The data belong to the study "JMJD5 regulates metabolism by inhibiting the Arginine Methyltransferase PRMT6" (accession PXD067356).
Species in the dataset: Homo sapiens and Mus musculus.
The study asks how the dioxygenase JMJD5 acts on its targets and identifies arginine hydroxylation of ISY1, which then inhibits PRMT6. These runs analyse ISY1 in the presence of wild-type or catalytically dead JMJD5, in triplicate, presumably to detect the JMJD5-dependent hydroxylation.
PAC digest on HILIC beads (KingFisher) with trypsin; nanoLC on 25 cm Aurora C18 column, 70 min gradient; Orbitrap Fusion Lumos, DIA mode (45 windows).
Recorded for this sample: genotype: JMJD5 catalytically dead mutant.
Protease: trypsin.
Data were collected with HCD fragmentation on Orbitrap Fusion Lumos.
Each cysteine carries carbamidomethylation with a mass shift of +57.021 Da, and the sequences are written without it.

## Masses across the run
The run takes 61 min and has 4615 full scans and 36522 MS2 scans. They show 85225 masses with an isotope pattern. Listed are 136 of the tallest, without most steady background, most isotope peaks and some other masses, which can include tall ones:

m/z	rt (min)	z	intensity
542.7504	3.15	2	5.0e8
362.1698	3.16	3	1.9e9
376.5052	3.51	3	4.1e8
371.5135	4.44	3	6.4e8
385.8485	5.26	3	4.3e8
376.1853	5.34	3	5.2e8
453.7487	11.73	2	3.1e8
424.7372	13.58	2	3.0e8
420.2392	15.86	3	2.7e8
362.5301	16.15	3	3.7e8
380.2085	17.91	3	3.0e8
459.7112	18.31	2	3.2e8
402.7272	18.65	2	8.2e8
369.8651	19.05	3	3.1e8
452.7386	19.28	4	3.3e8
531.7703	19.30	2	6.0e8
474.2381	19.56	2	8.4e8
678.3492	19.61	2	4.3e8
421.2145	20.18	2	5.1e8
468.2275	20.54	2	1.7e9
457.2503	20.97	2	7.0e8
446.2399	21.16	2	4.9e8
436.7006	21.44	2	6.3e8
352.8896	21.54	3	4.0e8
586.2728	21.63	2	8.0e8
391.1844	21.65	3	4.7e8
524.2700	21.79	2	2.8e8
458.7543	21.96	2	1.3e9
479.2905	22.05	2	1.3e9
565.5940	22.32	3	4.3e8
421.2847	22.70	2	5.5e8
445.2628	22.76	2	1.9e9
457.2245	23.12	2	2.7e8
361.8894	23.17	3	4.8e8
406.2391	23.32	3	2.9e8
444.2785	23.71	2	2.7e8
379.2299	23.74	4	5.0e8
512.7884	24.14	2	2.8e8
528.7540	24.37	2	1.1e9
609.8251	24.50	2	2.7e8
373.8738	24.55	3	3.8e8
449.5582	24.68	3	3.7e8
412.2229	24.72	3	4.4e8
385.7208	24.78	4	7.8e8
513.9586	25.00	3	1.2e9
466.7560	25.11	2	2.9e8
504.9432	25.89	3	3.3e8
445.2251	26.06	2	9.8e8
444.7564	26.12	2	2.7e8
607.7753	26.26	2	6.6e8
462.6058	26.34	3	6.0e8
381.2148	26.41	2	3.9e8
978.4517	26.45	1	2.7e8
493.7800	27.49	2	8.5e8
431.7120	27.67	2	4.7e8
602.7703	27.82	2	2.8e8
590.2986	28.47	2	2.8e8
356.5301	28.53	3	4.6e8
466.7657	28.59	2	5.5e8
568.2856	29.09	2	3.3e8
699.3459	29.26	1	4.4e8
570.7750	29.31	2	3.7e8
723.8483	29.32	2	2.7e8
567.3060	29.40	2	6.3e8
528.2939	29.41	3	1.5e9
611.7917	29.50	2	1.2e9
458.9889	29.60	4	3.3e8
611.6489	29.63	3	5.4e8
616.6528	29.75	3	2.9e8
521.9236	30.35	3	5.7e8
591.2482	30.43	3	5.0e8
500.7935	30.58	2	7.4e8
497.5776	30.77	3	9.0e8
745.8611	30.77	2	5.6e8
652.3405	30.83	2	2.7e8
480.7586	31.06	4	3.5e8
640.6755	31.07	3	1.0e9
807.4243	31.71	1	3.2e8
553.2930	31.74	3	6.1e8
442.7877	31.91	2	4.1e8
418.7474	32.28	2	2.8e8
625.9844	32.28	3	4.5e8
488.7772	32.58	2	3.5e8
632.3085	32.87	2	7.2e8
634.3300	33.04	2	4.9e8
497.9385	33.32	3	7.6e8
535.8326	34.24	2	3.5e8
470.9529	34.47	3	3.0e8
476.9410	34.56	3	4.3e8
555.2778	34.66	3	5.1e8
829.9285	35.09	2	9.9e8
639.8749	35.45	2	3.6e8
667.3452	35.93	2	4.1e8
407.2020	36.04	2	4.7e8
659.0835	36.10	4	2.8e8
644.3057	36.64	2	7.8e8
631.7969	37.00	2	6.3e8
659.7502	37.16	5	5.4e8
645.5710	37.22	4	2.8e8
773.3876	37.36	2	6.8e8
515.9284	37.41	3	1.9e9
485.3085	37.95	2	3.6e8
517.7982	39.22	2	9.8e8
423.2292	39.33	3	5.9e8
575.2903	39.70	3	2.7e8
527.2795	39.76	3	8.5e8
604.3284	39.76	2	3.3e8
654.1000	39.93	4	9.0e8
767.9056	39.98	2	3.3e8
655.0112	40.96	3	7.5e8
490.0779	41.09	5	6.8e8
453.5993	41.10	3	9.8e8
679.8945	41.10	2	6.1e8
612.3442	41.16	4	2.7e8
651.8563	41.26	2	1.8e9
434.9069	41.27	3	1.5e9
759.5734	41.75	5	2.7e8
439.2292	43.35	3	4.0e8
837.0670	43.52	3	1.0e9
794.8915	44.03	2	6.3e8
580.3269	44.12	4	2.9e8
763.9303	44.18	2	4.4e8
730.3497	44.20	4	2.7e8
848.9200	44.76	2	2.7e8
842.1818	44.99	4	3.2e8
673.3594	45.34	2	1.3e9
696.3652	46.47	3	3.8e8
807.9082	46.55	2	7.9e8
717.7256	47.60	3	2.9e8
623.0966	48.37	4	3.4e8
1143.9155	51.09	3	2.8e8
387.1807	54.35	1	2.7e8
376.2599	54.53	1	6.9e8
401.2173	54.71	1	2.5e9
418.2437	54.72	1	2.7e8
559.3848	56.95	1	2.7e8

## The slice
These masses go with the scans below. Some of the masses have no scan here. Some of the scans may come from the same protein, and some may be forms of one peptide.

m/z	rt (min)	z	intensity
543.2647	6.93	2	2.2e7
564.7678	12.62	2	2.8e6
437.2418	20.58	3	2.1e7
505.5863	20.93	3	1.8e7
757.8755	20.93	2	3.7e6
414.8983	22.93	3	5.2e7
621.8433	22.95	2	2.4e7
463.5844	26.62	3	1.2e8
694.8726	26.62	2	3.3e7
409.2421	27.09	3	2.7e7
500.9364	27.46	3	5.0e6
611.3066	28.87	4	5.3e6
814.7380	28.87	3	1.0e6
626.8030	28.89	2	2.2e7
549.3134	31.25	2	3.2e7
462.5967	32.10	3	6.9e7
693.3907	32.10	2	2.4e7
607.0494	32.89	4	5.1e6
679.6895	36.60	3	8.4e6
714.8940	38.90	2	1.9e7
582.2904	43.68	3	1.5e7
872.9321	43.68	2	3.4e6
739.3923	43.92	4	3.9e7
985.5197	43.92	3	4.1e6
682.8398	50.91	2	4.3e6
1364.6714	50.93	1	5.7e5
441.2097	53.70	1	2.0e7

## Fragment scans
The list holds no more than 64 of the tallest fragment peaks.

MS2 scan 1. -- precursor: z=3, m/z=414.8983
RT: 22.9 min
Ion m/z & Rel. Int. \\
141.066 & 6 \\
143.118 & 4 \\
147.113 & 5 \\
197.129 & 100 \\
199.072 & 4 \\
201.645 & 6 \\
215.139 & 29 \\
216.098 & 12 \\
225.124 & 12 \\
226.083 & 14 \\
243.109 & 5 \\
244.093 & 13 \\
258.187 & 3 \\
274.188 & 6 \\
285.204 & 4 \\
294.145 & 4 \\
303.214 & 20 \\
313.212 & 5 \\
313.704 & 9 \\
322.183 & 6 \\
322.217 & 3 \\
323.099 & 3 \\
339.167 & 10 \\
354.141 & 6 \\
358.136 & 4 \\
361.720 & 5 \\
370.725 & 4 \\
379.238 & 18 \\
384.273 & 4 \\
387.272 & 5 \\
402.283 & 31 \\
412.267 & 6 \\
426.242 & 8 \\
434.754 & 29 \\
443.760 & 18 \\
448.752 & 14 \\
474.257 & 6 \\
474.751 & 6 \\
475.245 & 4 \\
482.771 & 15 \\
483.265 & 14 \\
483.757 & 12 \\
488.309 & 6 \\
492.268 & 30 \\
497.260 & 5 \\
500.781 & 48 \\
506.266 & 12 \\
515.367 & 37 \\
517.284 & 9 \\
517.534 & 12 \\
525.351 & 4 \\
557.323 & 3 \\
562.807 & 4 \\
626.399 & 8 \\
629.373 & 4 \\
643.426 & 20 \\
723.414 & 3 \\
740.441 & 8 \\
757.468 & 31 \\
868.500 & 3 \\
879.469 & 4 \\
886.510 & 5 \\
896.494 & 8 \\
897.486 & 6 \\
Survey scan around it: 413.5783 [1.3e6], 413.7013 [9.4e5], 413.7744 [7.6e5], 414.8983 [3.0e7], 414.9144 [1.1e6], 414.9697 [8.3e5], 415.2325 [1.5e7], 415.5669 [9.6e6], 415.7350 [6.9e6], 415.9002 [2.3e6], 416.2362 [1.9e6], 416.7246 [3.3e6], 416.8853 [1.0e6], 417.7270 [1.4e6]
Candidate sequences:
* ELNENQLVRK [0.99]
Explained peaks: y1 = 147.11, y2 = 303.21, y3 = 402.28, y3++ = 201.65, y4 = 515.37, y4++ = 258.19, y5 = 643.43, y5++ = 322.22, y6 = 757.47, y6++ = 379.24, y7 = 886.51, y7++ = 443.76, y8++ = 500.78, y9++ = 557.32, y2-H2O = 285.20, y3-H2O = 384.27, y5-NH3 = 626.40, y5-NH3++ = 313.70, y6-NH3 = 740.44, y6-NH3++ = 370.73, y7-H2O = 868.50, y7-H2O++ = 434.75, y8-NH3++ = 492.27, b2-H2O = 225.12, b3-H2O = 339.17, a2 = 215.14, int(NE-CO) = 216.10, int(NE-H2O) = 226.08, int(NQ) = 243.11, int(NE) = 244.09, int(NEN) = 358.14

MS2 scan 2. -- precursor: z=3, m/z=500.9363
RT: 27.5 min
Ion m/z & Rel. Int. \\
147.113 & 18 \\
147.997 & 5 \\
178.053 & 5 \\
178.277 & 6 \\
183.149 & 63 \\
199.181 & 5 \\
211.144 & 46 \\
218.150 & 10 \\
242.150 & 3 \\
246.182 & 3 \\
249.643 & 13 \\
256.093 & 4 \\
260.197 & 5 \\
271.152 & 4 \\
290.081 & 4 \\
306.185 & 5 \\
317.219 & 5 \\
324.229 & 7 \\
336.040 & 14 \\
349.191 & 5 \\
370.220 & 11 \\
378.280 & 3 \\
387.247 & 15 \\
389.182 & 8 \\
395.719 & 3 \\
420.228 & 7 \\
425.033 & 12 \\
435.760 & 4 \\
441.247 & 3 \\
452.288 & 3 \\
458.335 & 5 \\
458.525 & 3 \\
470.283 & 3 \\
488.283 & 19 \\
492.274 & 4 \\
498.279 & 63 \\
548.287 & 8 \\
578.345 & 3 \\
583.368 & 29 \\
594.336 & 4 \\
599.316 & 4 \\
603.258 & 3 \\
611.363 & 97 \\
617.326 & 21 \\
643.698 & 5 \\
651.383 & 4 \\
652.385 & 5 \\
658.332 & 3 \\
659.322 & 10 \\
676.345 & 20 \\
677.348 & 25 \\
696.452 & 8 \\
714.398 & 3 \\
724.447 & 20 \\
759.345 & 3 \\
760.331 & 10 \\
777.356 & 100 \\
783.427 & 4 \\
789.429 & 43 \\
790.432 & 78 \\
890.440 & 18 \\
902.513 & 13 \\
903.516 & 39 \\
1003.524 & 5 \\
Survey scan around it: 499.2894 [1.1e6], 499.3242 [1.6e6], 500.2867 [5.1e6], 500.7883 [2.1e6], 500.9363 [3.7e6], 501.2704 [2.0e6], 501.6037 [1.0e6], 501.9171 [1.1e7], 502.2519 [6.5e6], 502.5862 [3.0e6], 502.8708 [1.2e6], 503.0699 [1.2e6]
Candidate sequences:
* RNVQLICEGNGLK [0.99]
Explained peaks: y1 = 147.11, y2 = 260.20, y3 = 317.22, y5 = 488.28, y6 = 617.33, y7 = 777.36, y7++ = 389.18, y8 = 890.44, y9 = 1003.52, b2 = 271.15, b3 = 370.22, b4 = 498.28, b4++ = 249.64, b5 = 611.36, b5++ = 306.19, b6 = 724.45, y6-H2O = 599.32, y7-H2O = 759.35, y7-NH3 = 760.33, b5-NH3 = 594.34, a4 = 470.28, a5 = 583.37, a6 = 696.45, int(QL) = 242.15, int(CE) = 290.08

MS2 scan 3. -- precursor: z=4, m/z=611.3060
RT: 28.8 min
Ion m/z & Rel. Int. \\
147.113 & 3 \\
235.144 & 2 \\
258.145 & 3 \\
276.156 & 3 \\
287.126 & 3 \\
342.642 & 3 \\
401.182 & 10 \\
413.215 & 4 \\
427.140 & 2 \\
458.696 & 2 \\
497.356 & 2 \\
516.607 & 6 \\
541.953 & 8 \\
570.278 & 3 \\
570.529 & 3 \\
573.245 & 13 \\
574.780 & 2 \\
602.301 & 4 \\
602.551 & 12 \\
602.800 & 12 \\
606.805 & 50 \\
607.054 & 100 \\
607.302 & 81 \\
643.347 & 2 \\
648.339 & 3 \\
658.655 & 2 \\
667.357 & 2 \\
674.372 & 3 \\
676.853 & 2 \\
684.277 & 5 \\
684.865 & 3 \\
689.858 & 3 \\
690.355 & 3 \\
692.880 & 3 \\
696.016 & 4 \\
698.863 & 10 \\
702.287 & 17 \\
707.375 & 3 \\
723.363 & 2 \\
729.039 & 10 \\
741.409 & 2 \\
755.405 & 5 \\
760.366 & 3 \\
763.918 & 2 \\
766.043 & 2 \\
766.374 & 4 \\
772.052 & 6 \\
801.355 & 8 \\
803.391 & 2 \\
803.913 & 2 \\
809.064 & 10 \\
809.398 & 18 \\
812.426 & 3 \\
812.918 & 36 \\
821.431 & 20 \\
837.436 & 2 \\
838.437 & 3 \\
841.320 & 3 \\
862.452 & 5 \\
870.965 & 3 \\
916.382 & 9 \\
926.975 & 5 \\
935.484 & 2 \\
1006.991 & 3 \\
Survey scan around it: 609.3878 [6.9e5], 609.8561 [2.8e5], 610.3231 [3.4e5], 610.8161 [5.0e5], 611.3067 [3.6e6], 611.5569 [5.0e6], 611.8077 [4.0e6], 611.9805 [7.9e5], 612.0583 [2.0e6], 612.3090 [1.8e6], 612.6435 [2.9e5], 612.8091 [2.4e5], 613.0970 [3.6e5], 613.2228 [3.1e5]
Candidate sequences:
* QEVLSLRRENSTLDVECHEK [0.99]
Explained peaks: y1 = 147.11, y2 = 276.16, y3 = 413.22, y4 = 573.25, y4++ = 287.13, y5 = 702.29, y6 = 801.36, y6++ = 401.18, y7 = 916.38, y7++ = 458.70, y17+++ = 696.02, y18+++ = 729.04, y19+++ = 772.05, b12++ = 707.38, b13++ = 763.92, b14++ = 821.43, b15++ = 870.97, b16++ = 935.48, b19+++ = 766.04, y2-H2O = 258.15, y5-H2O = 684.28, y5-H2O++ = 342.64, b11-NH3++ = 648.34, b12-NH3++ = 698.86, b13-NH3++ = 755.41, b14-H2O++ = 812.43, b14-NH3++ = 812.92, b15-NH3++ = 862.45, b16-NH3++ = 926.98, b17-NH3++ = 1006.99, prec-H2O++++ = 606.81, prec-NH3++++ = 607.05, int(ECH) = 427.14, prec-NH3++++ isotope = 607.30, b19+++ isotope = 766.37

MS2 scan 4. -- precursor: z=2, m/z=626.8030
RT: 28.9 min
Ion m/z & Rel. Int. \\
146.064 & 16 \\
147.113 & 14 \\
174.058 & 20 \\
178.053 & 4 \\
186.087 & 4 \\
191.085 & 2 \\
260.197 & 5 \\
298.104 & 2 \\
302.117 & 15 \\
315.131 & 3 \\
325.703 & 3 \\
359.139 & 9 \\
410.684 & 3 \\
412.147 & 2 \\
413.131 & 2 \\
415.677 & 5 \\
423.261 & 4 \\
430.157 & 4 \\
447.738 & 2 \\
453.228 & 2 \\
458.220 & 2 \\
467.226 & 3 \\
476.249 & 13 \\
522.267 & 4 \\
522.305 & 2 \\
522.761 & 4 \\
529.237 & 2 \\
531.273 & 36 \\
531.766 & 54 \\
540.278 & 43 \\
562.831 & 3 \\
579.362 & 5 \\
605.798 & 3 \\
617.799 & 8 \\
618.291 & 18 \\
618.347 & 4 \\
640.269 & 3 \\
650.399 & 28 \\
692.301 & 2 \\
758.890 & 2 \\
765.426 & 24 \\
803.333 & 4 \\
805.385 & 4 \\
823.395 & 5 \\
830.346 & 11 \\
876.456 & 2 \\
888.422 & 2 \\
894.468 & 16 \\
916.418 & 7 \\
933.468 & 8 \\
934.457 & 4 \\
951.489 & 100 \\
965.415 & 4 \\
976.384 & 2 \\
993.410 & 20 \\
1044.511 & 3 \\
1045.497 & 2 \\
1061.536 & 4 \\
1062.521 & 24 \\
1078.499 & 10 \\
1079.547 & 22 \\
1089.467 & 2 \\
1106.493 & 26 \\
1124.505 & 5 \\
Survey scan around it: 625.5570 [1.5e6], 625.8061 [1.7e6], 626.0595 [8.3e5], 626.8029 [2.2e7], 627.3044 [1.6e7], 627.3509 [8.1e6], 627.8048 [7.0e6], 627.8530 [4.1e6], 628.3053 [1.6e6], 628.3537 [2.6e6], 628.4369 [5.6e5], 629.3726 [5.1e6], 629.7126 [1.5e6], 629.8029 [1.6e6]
Candidate sequences:
* [+42.0106]-MQGEDARYLK [0.99]
Explained peaks: y1 = 147.11, y2 = 260.20, y3 = 423.26, y4 = 579.36, y5 = 650.40, y5++ = 325.70, y6 = 765.43, y7 = 894.47, y7++ = 447.74, y8 = 951.49, y8++ = 476.25, y9 = 1079.55, y9++ = 540.28, b1 = 174.06, b2 = 302.12, b3 = 359.14, b7 = 830.35, b7++ = 415.68, b8 = 993.41, b9 = 1106.49, y7-H2O = 876.46, y8-NH3 = 934.46, y9-H2O = 1061.54, y9-NH3 = 1062.52, y9-H2O++ = 531.27, y9-NH3++ = 531.77, b8-NH3 = 976.38, b9-NH3 = 1089.47, a1 = 146.06, a8 = 965.42, a9 = 1078.50, prec-H2O++ = 617.80, prec-NH3++ = 618.29, int(QG) = 186.09, int(QGE) = 315.13, int(QGED) = 430.16

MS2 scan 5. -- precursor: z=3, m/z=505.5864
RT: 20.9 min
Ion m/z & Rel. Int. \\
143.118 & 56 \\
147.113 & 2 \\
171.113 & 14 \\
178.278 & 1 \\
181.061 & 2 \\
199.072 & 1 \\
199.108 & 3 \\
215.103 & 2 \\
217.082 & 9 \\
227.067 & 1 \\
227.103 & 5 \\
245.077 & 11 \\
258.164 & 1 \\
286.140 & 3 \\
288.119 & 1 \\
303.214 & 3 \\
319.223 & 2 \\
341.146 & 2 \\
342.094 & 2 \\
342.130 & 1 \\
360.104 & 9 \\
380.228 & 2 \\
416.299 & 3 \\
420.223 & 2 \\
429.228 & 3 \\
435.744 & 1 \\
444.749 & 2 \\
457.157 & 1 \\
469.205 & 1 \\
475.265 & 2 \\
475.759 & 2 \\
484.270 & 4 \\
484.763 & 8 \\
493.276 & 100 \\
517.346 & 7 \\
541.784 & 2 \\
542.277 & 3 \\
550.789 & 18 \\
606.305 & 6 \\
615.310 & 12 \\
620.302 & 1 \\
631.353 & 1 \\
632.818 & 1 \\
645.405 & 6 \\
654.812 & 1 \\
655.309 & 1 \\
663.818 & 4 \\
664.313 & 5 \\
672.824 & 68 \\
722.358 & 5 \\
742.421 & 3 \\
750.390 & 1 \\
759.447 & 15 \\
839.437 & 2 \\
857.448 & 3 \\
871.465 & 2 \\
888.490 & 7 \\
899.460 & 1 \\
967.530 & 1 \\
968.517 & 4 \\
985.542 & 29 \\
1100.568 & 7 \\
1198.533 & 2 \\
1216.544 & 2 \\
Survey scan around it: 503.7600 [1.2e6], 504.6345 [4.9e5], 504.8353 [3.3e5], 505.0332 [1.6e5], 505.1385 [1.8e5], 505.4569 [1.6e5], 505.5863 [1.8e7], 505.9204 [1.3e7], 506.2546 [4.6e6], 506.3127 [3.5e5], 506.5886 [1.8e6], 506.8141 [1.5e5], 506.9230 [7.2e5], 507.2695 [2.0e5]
Candidate sequences:
* AVDEDPENQTLRK [0.99]
Explained peaks: y1 = 147.11, y2 = 303.21, y3 = 416.30, y4 = 517.35, y5 = 645.41, y6 = 759.45, y6++ = 380.23, y7 = 888.49, y7++ = 444.75, y8 = 985.54, y8++ = 493.28, y9 = 1100.57, y9++ = 550.79, y10++ = 615.31, y11++ = 672.82, y12++ = 722.36, b2 = 171.11, b3 = 286.14, y6-NH3 = 742.42, y7-NH3 = 871.47, y7-H2O++ = 435.74, y8-H2O = 967.53, y8-NH3 = 968.52, y8-H2O++ = 484.27, y8-NH3++ = 484.76, y9-H2O++ = 541.78, y9-NH3++ = 542.28, y10-H2O++ = 606.31, y11-H2O++ = 663.82, y11-NH3++ = 664.31, a2 = 143.12, int(PE-CO) = 199.11, int(VD) = 215.10, int(DE-CO) = 217.08, int(DE-H2O) = 227.07, int(PE) = 227.10, int(DE) = 245.08, int(PEN) = 341.15, int(DED-H2O) = 342.09, int(EDP) = 342.13, int(DED) = 360.10, int(DEDP) = 457.16, int(PENQ) = 469.21

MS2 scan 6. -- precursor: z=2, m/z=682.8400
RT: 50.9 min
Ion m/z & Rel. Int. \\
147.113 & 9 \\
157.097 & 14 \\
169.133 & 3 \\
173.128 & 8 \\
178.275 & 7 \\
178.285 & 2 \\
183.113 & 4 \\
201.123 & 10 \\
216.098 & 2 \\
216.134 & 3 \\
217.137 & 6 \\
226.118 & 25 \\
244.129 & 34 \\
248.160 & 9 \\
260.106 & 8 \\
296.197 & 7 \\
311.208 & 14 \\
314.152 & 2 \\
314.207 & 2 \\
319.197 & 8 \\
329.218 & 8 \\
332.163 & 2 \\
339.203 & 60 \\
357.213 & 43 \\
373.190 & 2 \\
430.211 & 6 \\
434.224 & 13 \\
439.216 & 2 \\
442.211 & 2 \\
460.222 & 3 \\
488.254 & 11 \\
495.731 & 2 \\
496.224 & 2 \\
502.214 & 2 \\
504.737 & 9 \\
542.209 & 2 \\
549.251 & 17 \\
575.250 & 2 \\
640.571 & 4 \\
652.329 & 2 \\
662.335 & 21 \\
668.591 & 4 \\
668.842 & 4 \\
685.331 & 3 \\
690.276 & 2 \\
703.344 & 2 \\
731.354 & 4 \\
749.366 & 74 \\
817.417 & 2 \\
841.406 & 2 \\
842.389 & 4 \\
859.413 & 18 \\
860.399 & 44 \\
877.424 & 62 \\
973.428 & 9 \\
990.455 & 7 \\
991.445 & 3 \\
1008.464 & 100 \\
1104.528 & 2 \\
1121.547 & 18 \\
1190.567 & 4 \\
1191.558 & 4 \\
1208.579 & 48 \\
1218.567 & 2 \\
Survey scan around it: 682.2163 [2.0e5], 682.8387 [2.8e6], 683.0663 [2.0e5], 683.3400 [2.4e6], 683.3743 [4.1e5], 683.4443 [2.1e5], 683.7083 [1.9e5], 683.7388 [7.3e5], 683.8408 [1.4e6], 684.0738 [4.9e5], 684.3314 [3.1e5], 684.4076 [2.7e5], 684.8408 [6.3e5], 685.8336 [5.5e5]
Candidate sequences:
* [+43.0058]-LSLMQSLDDATK [0.85]
Explained peaks: y1 = 147.11, y2 = 248.16, y3 = 319.20, y4 = 434.22, y5 = 549.25, y6 = 662.34, y7 = 749.37, y8 = 877.42, y8++ = 439.22, y9 = 1008.46, y9++ = 504.74, y10 = 1121.55, y11 = 1208.58, b1 = 157.10, b2 = 244.13, b3 = 357.21, b4 = 488.25, b6 = 703.34, b11 = 1218.57, y7-H2O = 731.35, y8-H2O = 859.41, y8-NH3 = 860.40, y8-H2O++ = 430.21, y9-H2O = 990.46, y9-NH3 = 991.45, y9-H2O++ = 495.73, y9-NH3++ = 496.22, y10-NH3 = 1104.53, y11-H2O = 1190.57, y11-NH3 = 1191.56, b2-H2O = 226.12, b3-H2O = 339.20, b6-H2O = 685.33, a2 = 216.13, a3 = 329.22, int(SL-CO) = 173.13, int(SL-H2O) = 183.11, int(SL) = 201.12, int(QS) = 216.10, int(MQ) = 260.11, int(SLM-H2O) = 314.15, int(SLM) = 332.16, int(LMQ) = 373.19, int(SLMQ) = 460.22

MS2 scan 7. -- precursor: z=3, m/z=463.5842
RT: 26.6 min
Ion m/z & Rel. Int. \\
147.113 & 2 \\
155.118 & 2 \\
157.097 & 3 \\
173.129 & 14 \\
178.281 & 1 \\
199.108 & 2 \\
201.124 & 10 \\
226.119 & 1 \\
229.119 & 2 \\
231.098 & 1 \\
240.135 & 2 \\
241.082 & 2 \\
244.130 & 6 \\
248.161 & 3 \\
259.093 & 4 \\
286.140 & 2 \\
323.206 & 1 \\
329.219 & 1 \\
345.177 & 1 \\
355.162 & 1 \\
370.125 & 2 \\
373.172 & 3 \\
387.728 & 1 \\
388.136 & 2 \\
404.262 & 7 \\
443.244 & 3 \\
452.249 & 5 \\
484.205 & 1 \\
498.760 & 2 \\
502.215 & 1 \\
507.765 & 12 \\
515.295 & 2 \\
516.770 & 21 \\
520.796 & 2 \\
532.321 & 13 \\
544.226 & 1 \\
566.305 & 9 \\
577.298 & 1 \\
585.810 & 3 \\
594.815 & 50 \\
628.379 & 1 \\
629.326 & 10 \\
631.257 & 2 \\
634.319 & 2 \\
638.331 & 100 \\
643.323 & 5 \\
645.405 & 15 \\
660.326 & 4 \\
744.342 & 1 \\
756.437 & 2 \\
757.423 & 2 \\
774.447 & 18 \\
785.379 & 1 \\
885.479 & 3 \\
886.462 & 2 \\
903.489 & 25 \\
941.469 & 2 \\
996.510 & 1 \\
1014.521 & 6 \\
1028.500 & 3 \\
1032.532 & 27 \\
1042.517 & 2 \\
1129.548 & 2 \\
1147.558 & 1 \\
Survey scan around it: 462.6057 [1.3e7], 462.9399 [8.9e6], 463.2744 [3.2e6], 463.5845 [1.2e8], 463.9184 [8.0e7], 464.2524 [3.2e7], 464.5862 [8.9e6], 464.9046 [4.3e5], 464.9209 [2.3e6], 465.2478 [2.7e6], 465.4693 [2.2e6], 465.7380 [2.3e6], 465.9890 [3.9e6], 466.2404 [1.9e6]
Candidate sequences:
* LSGVEEELQRTK [0.99]
Explained peaks: y1 = 147.11, y2 = 248.16, y3 = 404.26, y4 = 532.32, y5 = 645.41, y5++ = 323.21, y6 = 774.45, y6++ = 387.73, y7 = 903.49, y7++ = 452.25, y8 = 1032.53, y8++ = 516.77, y9++ = 566.31, y10++ = 594.82, y11++ = 638.33, b2 = 201.12, b7 = 744.34, y4-NH3 = 515.30, y5-NH3 = 628.38, y6-H2O = 756.44, y6-NH3 = 757.42, y7-H2O = 885.48, y7-NH3 = 886.46, y7-H2O++ = 443.24, y8-H2O = 1014.52, y8-H2O++ = 507.77, y10-H2O++ = 585.81, y11-H2O++ = 629.33, b3-H2O = 240.14, a2 = 173.13, int(GV) = 157.10, int(SGV-H2O) = 226.12, int(VE) = 229.12, int(EE-CO) = 231.10, int(EE-H2O) = 241.08, int(SGV) = 244.13, int(EE) = 259.09, int(GVE) = 286.14, int(EEE-H2O) = 370.13, int(SGVE) = 373.17, int(EEE) = 388.14

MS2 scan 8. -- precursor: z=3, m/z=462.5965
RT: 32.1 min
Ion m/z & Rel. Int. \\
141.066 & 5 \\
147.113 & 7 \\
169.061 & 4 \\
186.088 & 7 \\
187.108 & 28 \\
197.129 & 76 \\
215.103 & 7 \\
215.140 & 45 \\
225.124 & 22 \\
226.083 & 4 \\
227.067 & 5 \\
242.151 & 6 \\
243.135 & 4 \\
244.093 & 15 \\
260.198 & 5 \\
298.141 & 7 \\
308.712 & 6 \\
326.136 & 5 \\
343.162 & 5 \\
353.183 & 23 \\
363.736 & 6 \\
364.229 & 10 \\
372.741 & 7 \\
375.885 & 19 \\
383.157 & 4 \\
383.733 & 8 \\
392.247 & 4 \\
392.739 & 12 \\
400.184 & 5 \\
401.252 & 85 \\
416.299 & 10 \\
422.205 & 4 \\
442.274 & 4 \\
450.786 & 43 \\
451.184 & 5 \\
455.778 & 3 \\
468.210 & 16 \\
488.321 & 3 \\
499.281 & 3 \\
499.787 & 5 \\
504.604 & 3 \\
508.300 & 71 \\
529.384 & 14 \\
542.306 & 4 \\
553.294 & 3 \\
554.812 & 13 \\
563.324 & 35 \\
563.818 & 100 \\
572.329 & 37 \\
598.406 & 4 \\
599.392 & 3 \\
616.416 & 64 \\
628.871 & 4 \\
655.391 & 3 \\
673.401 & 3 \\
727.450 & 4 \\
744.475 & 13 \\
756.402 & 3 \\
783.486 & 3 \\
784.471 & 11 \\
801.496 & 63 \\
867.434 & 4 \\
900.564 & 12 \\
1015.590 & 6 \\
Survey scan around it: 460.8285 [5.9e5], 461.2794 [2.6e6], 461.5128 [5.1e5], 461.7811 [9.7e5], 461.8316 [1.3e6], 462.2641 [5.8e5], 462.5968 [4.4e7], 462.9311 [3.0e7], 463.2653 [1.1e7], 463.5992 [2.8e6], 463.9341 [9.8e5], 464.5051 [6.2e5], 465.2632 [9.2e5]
Candidate sequences:
* ELQDVGQSLRIK [0.99]
Explained peaks: y1 = 147.11, y2 = 260.20, y3 = 416.30, y4 = 529.38, y5 = 616.42, y5++ = 308.71, y6 = 744.48, y6++ = 372.74, y7 = 801.50, y7++ = 401.25, y8 = 900.56, y8++ = 450.79, y9 = 1015.59, y9++ = 508.30, y10++ = 572.33, y11++ = 628.87, b2 = 243.14, y5-H2O = 598.41, y5-NH3 = 599.39, y6-NH3 = 727.45, y6-H2O++ = 363.74, y6-NH3++ = 364.23, y7-H2O = 783.49, y7-NH3 = 784.47, y7-H2O++ = 392.25, y7-NH3++ = 392.74, y8-NH3++ = 442.27, y9-NH3++ = 499.79, y10-H2O++ = 563.32, y10-NH3++ = 563.82, b2-H2O = 225.12, b3-H2O = 353.18, b4-H2O = 468.21, a2 = 215.14, int(GQ) = 186.09, int(DV-CO) = 187.11, int(DV) = 215.10, int(LQ) = 242.15, int(QD) = 244.09, int(QDV) = 343.16, int(QDVG) = 400.18

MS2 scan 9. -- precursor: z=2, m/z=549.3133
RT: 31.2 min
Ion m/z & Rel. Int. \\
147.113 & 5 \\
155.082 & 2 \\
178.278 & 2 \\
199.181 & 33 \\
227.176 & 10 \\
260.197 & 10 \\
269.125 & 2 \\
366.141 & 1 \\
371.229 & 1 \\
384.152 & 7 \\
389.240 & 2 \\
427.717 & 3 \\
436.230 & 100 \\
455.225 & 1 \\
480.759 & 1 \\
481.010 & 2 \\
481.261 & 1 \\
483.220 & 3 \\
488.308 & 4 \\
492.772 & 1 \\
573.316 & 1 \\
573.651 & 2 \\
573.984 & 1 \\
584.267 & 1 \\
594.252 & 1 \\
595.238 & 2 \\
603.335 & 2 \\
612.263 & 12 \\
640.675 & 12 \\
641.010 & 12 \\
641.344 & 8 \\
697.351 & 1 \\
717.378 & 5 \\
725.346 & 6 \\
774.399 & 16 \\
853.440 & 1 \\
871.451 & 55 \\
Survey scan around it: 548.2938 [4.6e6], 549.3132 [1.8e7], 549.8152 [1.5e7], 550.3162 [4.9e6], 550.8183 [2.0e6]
Candidate sequences:
* LLPGNDVEIK [0.99]
Explained peaks: y1 = 147.11, y2 = 260.20, y3 = 389.24, y4 = 488.31, y5 = 603.34, y6 = 717.38, y7 = 774.40, y8 = 871.45, y8++ = 436.23, y9++ = 492.77, b2 = 227.18, y3-H2O = 371.23, y8-H2O = 853.44, y8-NH3++ = 427.72, a2 = 199.18, int(PG) = 155.08, int(PGN) = 269.13, int(PGND) = 384.15, int(PGNDV) = 483.22, int(PGNDVE) = 612.26

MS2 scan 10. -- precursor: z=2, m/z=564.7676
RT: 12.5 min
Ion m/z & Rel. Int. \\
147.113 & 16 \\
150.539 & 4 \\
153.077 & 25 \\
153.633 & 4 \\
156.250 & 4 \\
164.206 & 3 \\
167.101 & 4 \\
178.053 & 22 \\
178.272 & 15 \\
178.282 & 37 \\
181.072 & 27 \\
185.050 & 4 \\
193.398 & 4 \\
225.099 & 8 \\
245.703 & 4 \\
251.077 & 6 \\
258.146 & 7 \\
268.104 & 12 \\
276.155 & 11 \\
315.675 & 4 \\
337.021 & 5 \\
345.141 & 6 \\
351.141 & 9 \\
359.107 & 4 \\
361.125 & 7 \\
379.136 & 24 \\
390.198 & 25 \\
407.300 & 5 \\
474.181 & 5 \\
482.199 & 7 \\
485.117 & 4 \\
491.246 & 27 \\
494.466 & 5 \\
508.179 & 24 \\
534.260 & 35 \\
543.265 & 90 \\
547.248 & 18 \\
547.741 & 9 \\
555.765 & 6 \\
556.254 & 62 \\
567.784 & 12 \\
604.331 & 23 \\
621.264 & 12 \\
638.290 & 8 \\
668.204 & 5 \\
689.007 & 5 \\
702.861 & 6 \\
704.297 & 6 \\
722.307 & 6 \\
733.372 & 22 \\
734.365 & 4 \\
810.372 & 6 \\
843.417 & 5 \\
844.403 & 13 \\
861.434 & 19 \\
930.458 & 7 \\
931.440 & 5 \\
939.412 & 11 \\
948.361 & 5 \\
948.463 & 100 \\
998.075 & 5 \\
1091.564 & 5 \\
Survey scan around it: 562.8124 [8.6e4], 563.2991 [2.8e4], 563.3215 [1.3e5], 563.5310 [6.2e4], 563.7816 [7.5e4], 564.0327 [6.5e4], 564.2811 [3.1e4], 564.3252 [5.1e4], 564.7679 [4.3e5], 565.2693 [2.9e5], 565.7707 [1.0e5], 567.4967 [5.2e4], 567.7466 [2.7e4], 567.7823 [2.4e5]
Candidate sequences:
* [+43.0058]-HSQELTNEK [0.90]
Explained peaks: y1 = 147.11, y2 = 276.16, y3 = 390.20, y4 = 491.25, y5 = 604.33, y6 = 733.37, y7 = 861.43, y8 = 948.46, b1 = 181.07, b2 = 268.10, b5 = 638.29, y2-H2O = 258.15, y7-H2O = 843.42, y7-NH3 = 844.40, y8-H2O = 930.46, y8-NH3 = 931.44, b3-NH3 = 379.14, b4-NH3 = 508.18, b5-NH3 = 621.26, b6-NH3 = 722.31, a1 = 153.08, prec-H2O++ = 555.77, prec-NH3++ = 556.25, int(SQE) = 345.14

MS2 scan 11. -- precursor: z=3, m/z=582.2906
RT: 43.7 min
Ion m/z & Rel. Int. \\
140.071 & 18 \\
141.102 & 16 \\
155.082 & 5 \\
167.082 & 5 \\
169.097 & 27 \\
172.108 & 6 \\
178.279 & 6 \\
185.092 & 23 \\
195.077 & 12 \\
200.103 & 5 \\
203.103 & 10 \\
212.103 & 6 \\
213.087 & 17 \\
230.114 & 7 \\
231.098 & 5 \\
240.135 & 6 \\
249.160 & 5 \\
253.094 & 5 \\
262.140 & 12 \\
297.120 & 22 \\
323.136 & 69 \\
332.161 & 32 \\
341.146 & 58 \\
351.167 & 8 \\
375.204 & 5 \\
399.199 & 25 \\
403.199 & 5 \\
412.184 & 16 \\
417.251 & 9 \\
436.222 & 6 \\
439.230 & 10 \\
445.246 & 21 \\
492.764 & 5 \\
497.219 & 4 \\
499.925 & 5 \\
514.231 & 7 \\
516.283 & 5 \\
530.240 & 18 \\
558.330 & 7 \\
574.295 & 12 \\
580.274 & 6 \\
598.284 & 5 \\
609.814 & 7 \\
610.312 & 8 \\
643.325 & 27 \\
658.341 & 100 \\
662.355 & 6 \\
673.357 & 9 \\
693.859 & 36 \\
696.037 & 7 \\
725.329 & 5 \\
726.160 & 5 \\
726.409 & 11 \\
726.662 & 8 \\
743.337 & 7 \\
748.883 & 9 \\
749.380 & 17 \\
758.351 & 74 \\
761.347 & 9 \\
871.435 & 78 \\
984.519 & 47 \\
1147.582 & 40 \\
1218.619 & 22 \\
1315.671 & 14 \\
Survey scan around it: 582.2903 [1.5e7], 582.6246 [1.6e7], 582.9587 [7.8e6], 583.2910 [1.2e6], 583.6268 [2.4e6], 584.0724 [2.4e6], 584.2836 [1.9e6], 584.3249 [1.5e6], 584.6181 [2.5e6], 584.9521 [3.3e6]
Candidate sequences:
* ETQAPAYLIDLMHDK [0.99]
Explained peaks: y2 = 262.14, y3 = 399.20, y3++ = 200.10, y4 = 530.24, y5 = 643.33, y6 = 758.35, y7 = 871.44, y7++ = 436.22, y8 = 984.52, y8++ = 492.76, y9 = 1147.58, y9++ = 574.30, y10 = 1218.62, y10++ = 609.81, y11 = 1315.67, y11++ = 658.34, y12++ = 693.86, b2 = 231.10, b6 = 598.28, b7 = 761.35, y13-H2O++ = 748.88, y13-NH3++ = 749.38, b2-H2O = 213.09, b3-H2O = 341.15, b4-H2O = 412.18, b6-H2O = 580.27, b7-H2O = 743.34, a2 = 203.10, int(AP-CO) = 141.10, int(AP) = 169.10, int(TQ-H2O) = 212.10, int(TQ) = 230.11, int(APA) = 240.14, int(HD) = 253.09, int(PAY) = 332.16, int(APAY) = 403.20, int(PAYL) = 445.25, int(DLMH) = 497.22, int(PAYLI) = 558.33, int(PAYLID) = 673.36, y10++ isotope = 610.31

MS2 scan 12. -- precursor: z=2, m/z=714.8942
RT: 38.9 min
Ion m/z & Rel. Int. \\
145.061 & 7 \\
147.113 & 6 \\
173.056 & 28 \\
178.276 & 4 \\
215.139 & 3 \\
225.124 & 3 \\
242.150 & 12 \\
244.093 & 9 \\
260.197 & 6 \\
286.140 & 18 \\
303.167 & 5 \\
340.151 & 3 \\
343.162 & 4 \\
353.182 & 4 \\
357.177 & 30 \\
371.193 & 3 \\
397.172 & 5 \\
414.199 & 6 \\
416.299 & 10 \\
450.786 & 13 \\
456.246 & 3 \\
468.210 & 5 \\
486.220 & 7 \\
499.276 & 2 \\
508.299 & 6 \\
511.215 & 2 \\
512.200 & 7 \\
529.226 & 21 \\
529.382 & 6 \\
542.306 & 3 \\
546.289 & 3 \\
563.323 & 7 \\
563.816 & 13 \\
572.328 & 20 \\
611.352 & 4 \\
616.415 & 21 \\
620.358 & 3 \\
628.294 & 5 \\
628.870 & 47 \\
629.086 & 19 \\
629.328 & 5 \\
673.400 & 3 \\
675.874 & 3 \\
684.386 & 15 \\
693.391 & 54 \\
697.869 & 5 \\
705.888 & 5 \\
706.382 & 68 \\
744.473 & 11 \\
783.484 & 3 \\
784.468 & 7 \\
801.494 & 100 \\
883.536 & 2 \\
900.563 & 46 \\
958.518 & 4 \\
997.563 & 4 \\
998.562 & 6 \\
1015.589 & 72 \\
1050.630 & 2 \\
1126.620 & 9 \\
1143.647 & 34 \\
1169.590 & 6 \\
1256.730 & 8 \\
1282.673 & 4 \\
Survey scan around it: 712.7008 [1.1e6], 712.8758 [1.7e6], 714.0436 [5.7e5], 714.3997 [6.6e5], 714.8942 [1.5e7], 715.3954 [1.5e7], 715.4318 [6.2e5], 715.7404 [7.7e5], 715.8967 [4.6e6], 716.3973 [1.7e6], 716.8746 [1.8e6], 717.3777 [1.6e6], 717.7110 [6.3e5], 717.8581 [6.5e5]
Compared with scan 8, the neutral mass is about 43.01 Da heavier. The peaks in common include scan 8's y6, y7, y8, y8++, y9, y9++, y10++ and y11++. Shifted by that mass: that scan's b2 to 286.14.
Candidate sequences:
* [+43.0058]-ELQDVGQSLRIK [0.90]
Explained peaks: y1 = 147.11, y2 = 260.20, y3 = 416.30, y4 = 529.38, y5 = 616.42, y6 = 744.47, y7 = 801.49, y8 = 900.56, y8++ = 450.79, y9 = 1015.59, y9++ = 508.30, y10 = 1143.65, y10++ = 572.33, y11 = 1256.73, y11++ = 628.87, b1 = 173.06, b2 = 286.14, b3 = 414.20, b4 = 529.23, b5 = 628.29, b10 = 1169.59, b11 = 1282.67, y7-H2O = 783.48, y7-NH3 = 784.47, y8-NH3 = 883.54, y9-NH3 = 998.56, y10-NH3 = 1126.62, y10-H2O++ = 563.32, y10-NH3++ = 563.82, y11-NH3++ = 620.36, b3-NH3 = 397.17, b4-H2O = 511.22, b4-NH3 = 512.20, a1 = 145.06, prec-H2O++ = 705.89, prec-NH3++ = 706.38, int(LQ) = 242.15, int(QD) = 244.09, int(QDV) = 343.16, int(LQD) = 357.18, int(LQDV) = 456.25

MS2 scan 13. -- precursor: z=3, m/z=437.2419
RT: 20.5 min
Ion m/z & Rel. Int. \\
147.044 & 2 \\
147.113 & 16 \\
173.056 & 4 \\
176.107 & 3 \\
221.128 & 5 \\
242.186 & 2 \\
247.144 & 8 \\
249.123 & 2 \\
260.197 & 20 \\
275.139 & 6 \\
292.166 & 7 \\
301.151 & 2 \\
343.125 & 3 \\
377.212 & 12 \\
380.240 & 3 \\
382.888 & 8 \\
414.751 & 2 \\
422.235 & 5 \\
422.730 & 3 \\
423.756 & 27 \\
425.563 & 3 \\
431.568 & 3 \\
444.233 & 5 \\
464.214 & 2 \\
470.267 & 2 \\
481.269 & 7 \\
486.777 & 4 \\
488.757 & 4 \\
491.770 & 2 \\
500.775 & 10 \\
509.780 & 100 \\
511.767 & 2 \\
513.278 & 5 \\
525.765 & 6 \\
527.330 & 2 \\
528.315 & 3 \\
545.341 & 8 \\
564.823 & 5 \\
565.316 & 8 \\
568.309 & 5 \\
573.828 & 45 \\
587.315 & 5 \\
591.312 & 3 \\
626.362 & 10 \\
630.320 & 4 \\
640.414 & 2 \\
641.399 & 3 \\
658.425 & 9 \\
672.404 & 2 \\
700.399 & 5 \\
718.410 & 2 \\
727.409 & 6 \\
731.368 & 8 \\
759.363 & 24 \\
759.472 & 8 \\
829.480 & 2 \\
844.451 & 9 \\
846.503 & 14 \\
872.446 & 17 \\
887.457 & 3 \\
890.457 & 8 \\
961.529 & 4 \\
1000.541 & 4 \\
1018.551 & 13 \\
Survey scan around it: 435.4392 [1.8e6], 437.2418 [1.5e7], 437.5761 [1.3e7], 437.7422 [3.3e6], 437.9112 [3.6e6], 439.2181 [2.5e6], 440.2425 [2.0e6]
Candidate sequences:
* YKGDSTIRELK [0.99]
Explained peaks: y1 = 147.11, y2 = 260.20, y4 = 545.34, y5 = 658.43, y6 = 759.47, y6++ = 380.24, y7 = 846.50, y7++ = 423.76, y8 = 961.53, y8++ = 481.27, y9 = 1018.55, y9++ = 509.78, y10++ = 573.83, y10+++ = 382.89, b2 = 292.17, b4 = 464.21, b9++ = 525.77, y2-H2O = 242.19, y4-H2O = 527.33, y4-NH3 = 528.32, y5-H2O = 640.41, y5-NH3 = 641.40, y7-NH3 = 829.48, y7-H2O++ = 414.75, y9-H2O = 1000.54, y9-H2O++ = 500.78, y10-H2O++ = 564.82, y10-NH3++ = 565.32, b2-NH3 = 275.14, prec-NH3+++ = 431.57, int(GD) = 173.06, int(KGD) = 301.15

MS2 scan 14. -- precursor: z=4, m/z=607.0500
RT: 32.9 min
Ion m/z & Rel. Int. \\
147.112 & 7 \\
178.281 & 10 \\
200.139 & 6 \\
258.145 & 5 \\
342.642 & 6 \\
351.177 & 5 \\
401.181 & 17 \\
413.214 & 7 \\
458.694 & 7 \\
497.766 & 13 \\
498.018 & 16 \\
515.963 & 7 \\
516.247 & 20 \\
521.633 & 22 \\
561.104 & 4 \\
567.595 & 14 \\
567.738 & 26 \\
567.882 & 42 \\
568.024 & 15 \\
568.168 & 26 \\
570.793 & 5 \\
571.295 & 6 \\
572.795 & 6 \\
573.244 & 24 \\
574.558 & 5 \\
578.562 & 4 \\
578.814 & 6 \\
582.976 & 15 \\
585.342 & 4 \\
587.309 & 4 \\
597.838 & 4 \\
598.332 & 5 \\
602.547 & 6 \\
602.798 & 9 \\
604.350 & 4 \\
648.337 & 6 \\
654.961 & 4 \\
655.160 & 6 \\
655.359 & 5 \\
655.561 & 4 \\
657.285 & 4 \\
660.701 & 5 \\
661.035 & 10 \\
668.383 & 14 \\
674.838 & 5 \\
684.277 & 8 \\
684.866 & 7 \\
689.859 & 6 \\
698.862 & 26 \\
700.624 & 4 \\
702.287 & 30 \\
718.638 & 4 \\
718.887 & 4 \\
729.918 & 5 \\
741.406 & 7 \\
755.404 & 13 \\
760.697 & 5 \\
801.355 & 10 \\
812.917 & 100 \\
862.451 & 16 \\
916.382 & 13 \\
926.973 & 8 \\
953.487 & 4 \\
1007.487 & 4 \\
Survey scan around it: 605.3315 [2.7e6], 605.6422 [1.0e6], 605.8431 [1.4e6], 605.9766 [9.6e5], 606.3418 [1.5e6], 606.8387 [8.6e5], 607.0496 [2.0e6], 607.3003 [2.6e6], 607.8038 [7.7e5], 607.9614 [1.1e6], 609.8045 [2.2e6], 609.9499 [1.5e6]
Against scan 3, this peptide measures about 17.02 Da lighter. Shared peaks include scan 3's y1, y3, y4, y5, y6, y6++, y7 and y7++. Moved by the same mass, divided by the ion's charge: scan 3's b12++ to 698.86, b13++ to 755.40, b14++ to 812.92, b15++ to 862.45, b16++ to 926.97.
Candidate sequences:
* [-17.0265]-QEVLSLRRENSTLDVECHEK [0.90]
Explained peaks: y1 = 147.11, y3 = 413.21, y4 = 573.24, y5 = 702.29, y6 = 801.36, y6++ = 401.18, y7 = 916.38, y7++ = 458.69, b11++ = 648.34, b12++ = 698.86, b13++ = 755.40, b14++ = 812.92, b15++ = 862.45, b16++ = 926.97, y2-H2O = 258.15, y5-H2O = 684.28, y5-H2O++ = 342.64, b12-H2O++ = 689.86, prec-H2O++++ = 602.55, prec-NH3++++ = 602.80

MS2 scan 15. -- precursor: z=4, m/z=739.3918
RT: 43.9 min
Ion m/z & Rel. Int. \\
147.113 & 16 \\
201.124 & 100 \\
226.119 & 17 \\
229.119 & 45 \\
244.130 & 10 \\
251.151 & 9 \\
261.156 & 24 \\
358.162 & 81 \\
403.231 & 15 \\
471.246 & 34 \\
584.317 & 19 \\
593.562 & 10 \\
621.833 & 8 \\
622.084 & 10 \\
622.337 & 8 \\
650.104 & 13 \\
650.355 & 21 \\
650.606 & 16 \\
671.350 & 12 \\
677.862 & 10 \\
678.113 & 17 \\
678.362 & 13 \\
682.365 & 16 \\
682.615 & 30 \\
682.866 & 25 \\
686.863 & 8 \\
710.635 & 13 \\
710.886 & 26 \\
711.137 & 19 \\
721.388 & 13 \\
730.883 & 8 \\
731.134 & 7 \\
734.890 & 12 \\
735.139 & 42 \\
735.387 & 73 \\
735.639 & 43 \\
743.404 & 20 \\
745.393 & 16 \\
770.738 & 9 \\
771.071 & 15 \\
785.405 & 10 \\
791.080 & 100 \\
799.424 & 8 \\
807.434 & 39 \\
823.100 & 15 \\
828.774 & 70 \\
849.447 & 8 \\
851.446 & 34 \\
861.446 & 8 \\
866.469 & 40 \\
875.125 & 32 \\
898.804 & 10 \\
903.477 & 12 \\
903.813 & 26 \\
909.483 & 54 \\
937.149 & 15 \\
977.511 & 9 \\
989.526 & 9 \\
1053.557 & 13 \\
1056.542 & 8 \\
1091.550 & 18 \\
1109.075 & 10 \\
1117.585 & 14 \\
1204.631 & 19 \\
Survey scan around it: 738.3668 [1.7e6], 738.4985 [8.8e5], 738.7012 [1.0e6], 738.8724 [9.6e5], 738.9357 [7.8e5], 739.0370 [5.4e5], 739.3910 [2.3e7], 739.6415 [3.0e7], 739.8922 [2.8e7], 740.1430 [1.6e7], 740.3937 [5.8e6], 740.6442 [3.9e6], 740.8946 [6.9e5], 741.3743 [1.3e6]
Candidate sequences:
* DLEILHQQNIHQLQNRLSELEAANK [0.99]
Explained peaks: y1 = 147.11, y2 = 261.16, y4 = 403.23, y12++ = 686.86, y13++ = 743.40, y14++ = 807.43, y15+++ = 584.32, y17++ = 989.53, y18++ = 1053.56, y19++ = 1117.59, y19+++ = 745.39, y20+++ = 791.08, y21+++ = 828.77, y22+++ = 866.47, y22++++ = 650.10, y23+++ = 909.48, y23++++ = 682.37, y24++++ = 710.64, b2 = 229.12, b3 = 358.16, b4 = 471.25, b6 = 721.39, b7 = 849.45, b8 = 977.51, b9 = 1091.55, b10 = 1204.63, b11++ = 671.35, b19+++ = 770.74, b21+++ = 851.45, b22+++ = 875.13, b23+++ = 898.80, y2-NH3 = 244.13, y12-H2O++ = 677.86, y19-NH3++ = 1109.08, a2 = 201.12, prec-H2O++++ = 734.89, prec-NH3++++ = 735.14, int(LH) = 251.15, y22++++ isotope = 650.36, y22++++ 2nd isotope = 650.61, y12-H2O++ isotope = 678.36, y23++++ isotope = 682.62, y23++++ 2nd isotope = 682.87, y24++++ isotope = 710.89, y24++++ 2nd isotope = 711.14, prec-NH3++++ isotope = 735.39, prec-NH3++++ 2nd isotope = 735.64, b19+++ isotope = 771.07

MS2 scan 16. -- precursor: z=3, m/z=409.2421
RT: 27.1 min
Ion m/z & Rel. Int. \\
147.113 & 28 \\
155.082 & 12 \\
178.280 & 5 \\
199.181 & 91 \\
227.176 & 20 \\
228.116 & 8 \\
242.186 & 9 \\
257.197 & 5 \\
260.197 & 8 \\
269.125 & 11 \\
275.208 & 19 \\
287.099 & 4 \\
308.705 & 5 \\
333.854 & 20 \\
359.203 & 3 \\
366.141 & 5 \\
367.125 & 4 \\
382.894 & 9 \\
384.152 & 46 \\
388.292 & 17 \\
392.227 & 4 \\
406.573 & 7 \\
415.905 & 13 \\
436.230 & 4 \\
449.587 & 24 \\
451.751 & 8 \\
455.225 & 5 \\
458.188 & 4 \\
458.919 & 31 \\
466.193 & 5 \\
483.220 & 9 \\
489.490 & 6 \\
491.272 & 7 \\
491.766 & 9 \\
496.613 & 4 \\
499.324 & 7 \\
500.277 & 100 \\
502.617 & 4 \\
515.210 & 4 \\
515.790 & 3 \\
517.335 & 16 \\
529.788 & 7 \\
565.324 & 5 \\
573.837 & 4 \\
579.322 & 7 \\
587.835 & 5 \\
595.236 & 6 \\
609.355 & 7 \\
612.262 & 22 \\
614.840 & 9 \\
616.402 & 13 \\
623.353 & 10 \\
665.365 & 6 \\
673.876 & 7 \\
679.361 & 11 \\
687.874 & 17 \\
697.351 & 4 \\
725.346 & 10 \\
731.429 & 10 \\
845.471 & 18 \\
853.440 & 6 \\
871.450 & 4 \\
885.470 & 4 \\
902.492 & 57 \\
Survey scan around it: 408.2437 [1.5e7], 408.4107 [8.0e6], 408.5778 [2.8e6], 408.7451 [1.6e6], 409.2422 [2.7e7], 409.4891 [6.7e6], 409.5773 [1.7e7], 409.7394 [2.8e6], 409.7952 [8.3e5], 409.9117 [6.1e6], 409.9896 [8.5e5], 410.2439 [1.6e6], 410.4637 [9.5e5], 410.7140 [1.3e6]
Against scan 9, the neutral mass is about 128.09 Da heavier. Shared peaks include scan 9's b2 and y1. Shifted by that mass: that scan's y2 to 388.29 (y3 here), y3 to 517.34 (y4 here), y4 to 616.40 (y5 here), y5 to 731.43 (y6 here), y6 to 845.47 (y7 here).
Candidate sequences:
* LLPGNDVEIKK [0.99]
Explained peaks: y1 = 147.11, y2 = 275.21, y3 = 388.29, y4 = 517.34, y5 = 616.40, y5++ = 308.71, y6 = 731.43, y7 = 845.47, y8 = 902.49, y8++ = 451.75, y9++ = 500.28, y9+++ = 333.85, b2 = 227.18, y2-H2O = 257.20, y4-H2O = 499.32, y8-NH3 = 885.47, y9-H2O++ = 491.27, y9-NH3++ = 491.77, a2 = 199.18, int(PG) = 155.08, int(IK) = 242.19, int(PGN) = 269.13, int(GND) = 287.10, int(PGND) = 384.15, int(NDVE) = 458.19, int(PGNDV) = 483.22, int(PGNDVE) = 612.26

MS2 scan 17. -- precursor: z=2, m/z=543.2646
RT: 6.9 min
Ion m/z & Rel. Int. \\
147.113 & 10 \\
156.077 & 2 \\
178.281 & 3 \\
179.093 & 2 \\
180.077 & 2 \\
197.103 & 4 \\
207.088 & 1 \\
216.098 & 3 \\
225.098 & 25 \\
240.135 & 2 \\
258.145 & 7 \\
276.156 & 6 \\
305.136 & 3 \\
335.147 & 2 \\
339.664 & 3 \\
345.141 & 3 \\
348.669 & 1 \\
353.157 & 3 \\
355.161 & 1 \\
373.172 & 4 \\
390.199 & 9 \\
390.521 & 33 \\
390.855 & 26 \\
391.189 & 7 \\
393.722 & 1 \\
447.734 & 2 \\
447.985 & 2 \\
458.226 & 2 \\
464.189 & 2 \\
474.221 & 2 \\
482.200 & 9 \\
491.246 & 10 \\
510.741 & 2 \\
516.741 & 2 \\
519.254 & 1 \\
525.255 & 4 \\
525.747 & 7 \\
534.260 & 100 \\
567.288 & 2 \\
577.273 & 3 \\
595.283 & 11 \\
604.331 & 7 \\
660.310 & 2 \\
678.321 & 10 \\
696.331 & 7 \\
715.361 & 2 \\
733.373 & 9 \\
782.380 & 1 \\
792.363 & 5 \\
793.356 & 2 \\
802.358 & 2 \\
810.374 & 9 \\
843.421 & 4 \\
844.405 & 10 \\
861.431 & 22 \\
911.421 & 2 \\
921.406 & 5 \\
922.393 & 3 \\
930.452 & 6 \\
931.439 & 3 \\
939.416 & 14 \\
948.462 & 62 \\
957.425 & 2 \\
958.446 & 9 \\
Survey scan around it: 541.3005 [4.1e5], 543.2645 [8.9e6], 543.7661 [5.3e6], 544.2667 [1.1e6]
Relative to scan 10, this peptide measures about 43.01 Da lighter. Recurring here: that scan's y1, y2, y3, y4, y5, y6, y7 and y8. Shifted by that mass: scan 10's b2 to 225.10, b5 to 595.28.
Candidate sequences:
* HSQELTNEK [0.99]
Explained peaks: y1 = 147.11, y2 = 276.16, y3 = 390.20, y4 = 491.25, y5 = 604.33, y6 = 733.37, y7 = 861.43, y8 = 948.46, b2 = 225.10, b3 = 353.16, b4 = 482.20, b5 = 595.28, b6 = 696.33, b6++ = 348.67, b7 = 810.37, b8 = 939.42, y2-H2O = 258.15, y3-NH3 = 373.17, y4-NH3 = 474.22, y6-H2O = 715.36, y7-H2O = 843.42, y7-NH3 = 844.41, y8-H2O = 930.45, y8-NH3 = 931.44, b2-H2O = 207.09, b3-H2O = 335.15, b4-H2O = 464.19, b5-H2O = 577.27, b6-H2O = 678.32, b6-H2O++ = 339.66, b7-H2O = 792.36, b8-H2O = 921.41, b8-NH3 = 922.39, a2 = 197.10, a5 = 567.29, a7 = 782.38, a8 = 911.42, prec-H2O++ = 534.26, int(SQ) = 216.10, int(SQE) = 345.14, int(SQEL) = 458.23

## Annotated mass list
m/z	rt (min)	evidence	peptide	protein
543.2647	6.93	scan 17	HSQELTNEK	SASS6
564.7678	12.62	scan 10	[+43.0058]-HSQELTNEK	SASS6
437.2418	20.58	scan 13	YKGDSTIRELK	SASS6
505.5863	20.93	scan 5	AVDEDPENQTLRK	KIFAP3
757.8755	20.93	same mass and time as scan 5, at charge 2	AVDEDPENQTLRK	KIFAP3
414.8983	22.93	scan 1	ELNENQLVRK	SASS6
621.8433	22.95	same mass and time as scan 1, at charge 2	ELNENQLVRK	SASS6
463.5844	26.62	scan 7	LSGVEEELQRTK	SASS6
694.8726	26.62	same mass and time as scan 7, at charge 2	LSGVEEELQRTK	SASS6
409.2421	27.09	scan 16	LLPGNDVEIKK	SASS6
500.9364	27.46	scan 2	RNVQLICEGNGLK	KIFAP3
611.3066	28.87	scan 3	QEVLSLRRENSTLDVECHEK	SASS6
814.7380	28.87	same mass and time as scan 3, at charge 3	QEVLSLRRENSTLDVECHEK	SASS6
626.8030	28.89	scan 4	[+42.0106]-MQGEDARYLK	KIFAP3
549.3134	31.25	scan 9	LLPGNDVEIK	SASS6
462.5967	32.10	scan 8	ELQDVGQSLRIK	SASS6
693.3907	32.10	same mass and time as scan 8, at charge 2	ELQDVGQSLRIK	SASS6
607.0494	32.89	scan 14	[-17.0265]-QEVLSLRRENSTLDVECHEK	SASS6
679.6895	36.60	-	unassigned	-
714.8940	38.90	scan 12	[+43.0058]-ELQDVGQSLRIK	SASS6
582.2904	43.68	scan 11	ETQAPAYLIDLMHDK	KIFAP3
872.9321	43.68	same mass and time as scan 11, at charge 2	ETQAPAYLIDLMHDK	KIFAP3
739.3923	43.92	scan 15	DLEILHQQNIHQLQNRLSELEAANK	SASS6
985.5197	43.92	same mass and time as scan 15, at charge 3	DLEILHQQNIHQLQNRLSELEAANK	SASS6
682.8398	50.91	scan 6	[+43.0058]-LSLMQSLDDATK	SASS6
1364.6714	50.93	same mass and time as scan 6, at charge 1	[+43.0058]-LSLMQSLDDATK	SASS6
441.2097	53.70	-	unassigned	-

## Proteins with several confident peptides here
- Scans 1, 3, 6, 7, 8, 9, 10, 12, 13, 14, 15, 16 and 17: 10 peptides of Spindle assembly abnormal protein 6 homolog (SASS6, Q6UVJ0). These scans cover residues 141-151, 165-176, 210-218, 238-262, 269-279, 282-313, 428-439 and 477-486 of its 657 residues.
- Scans 2, 4, 5 and 11: 4 peptides of Kinesin-associated protein 3 (KIFAP3, Q92845). These scans cover residues 1-10, 247-259, 457-469 and 631-645 of its 792 residues.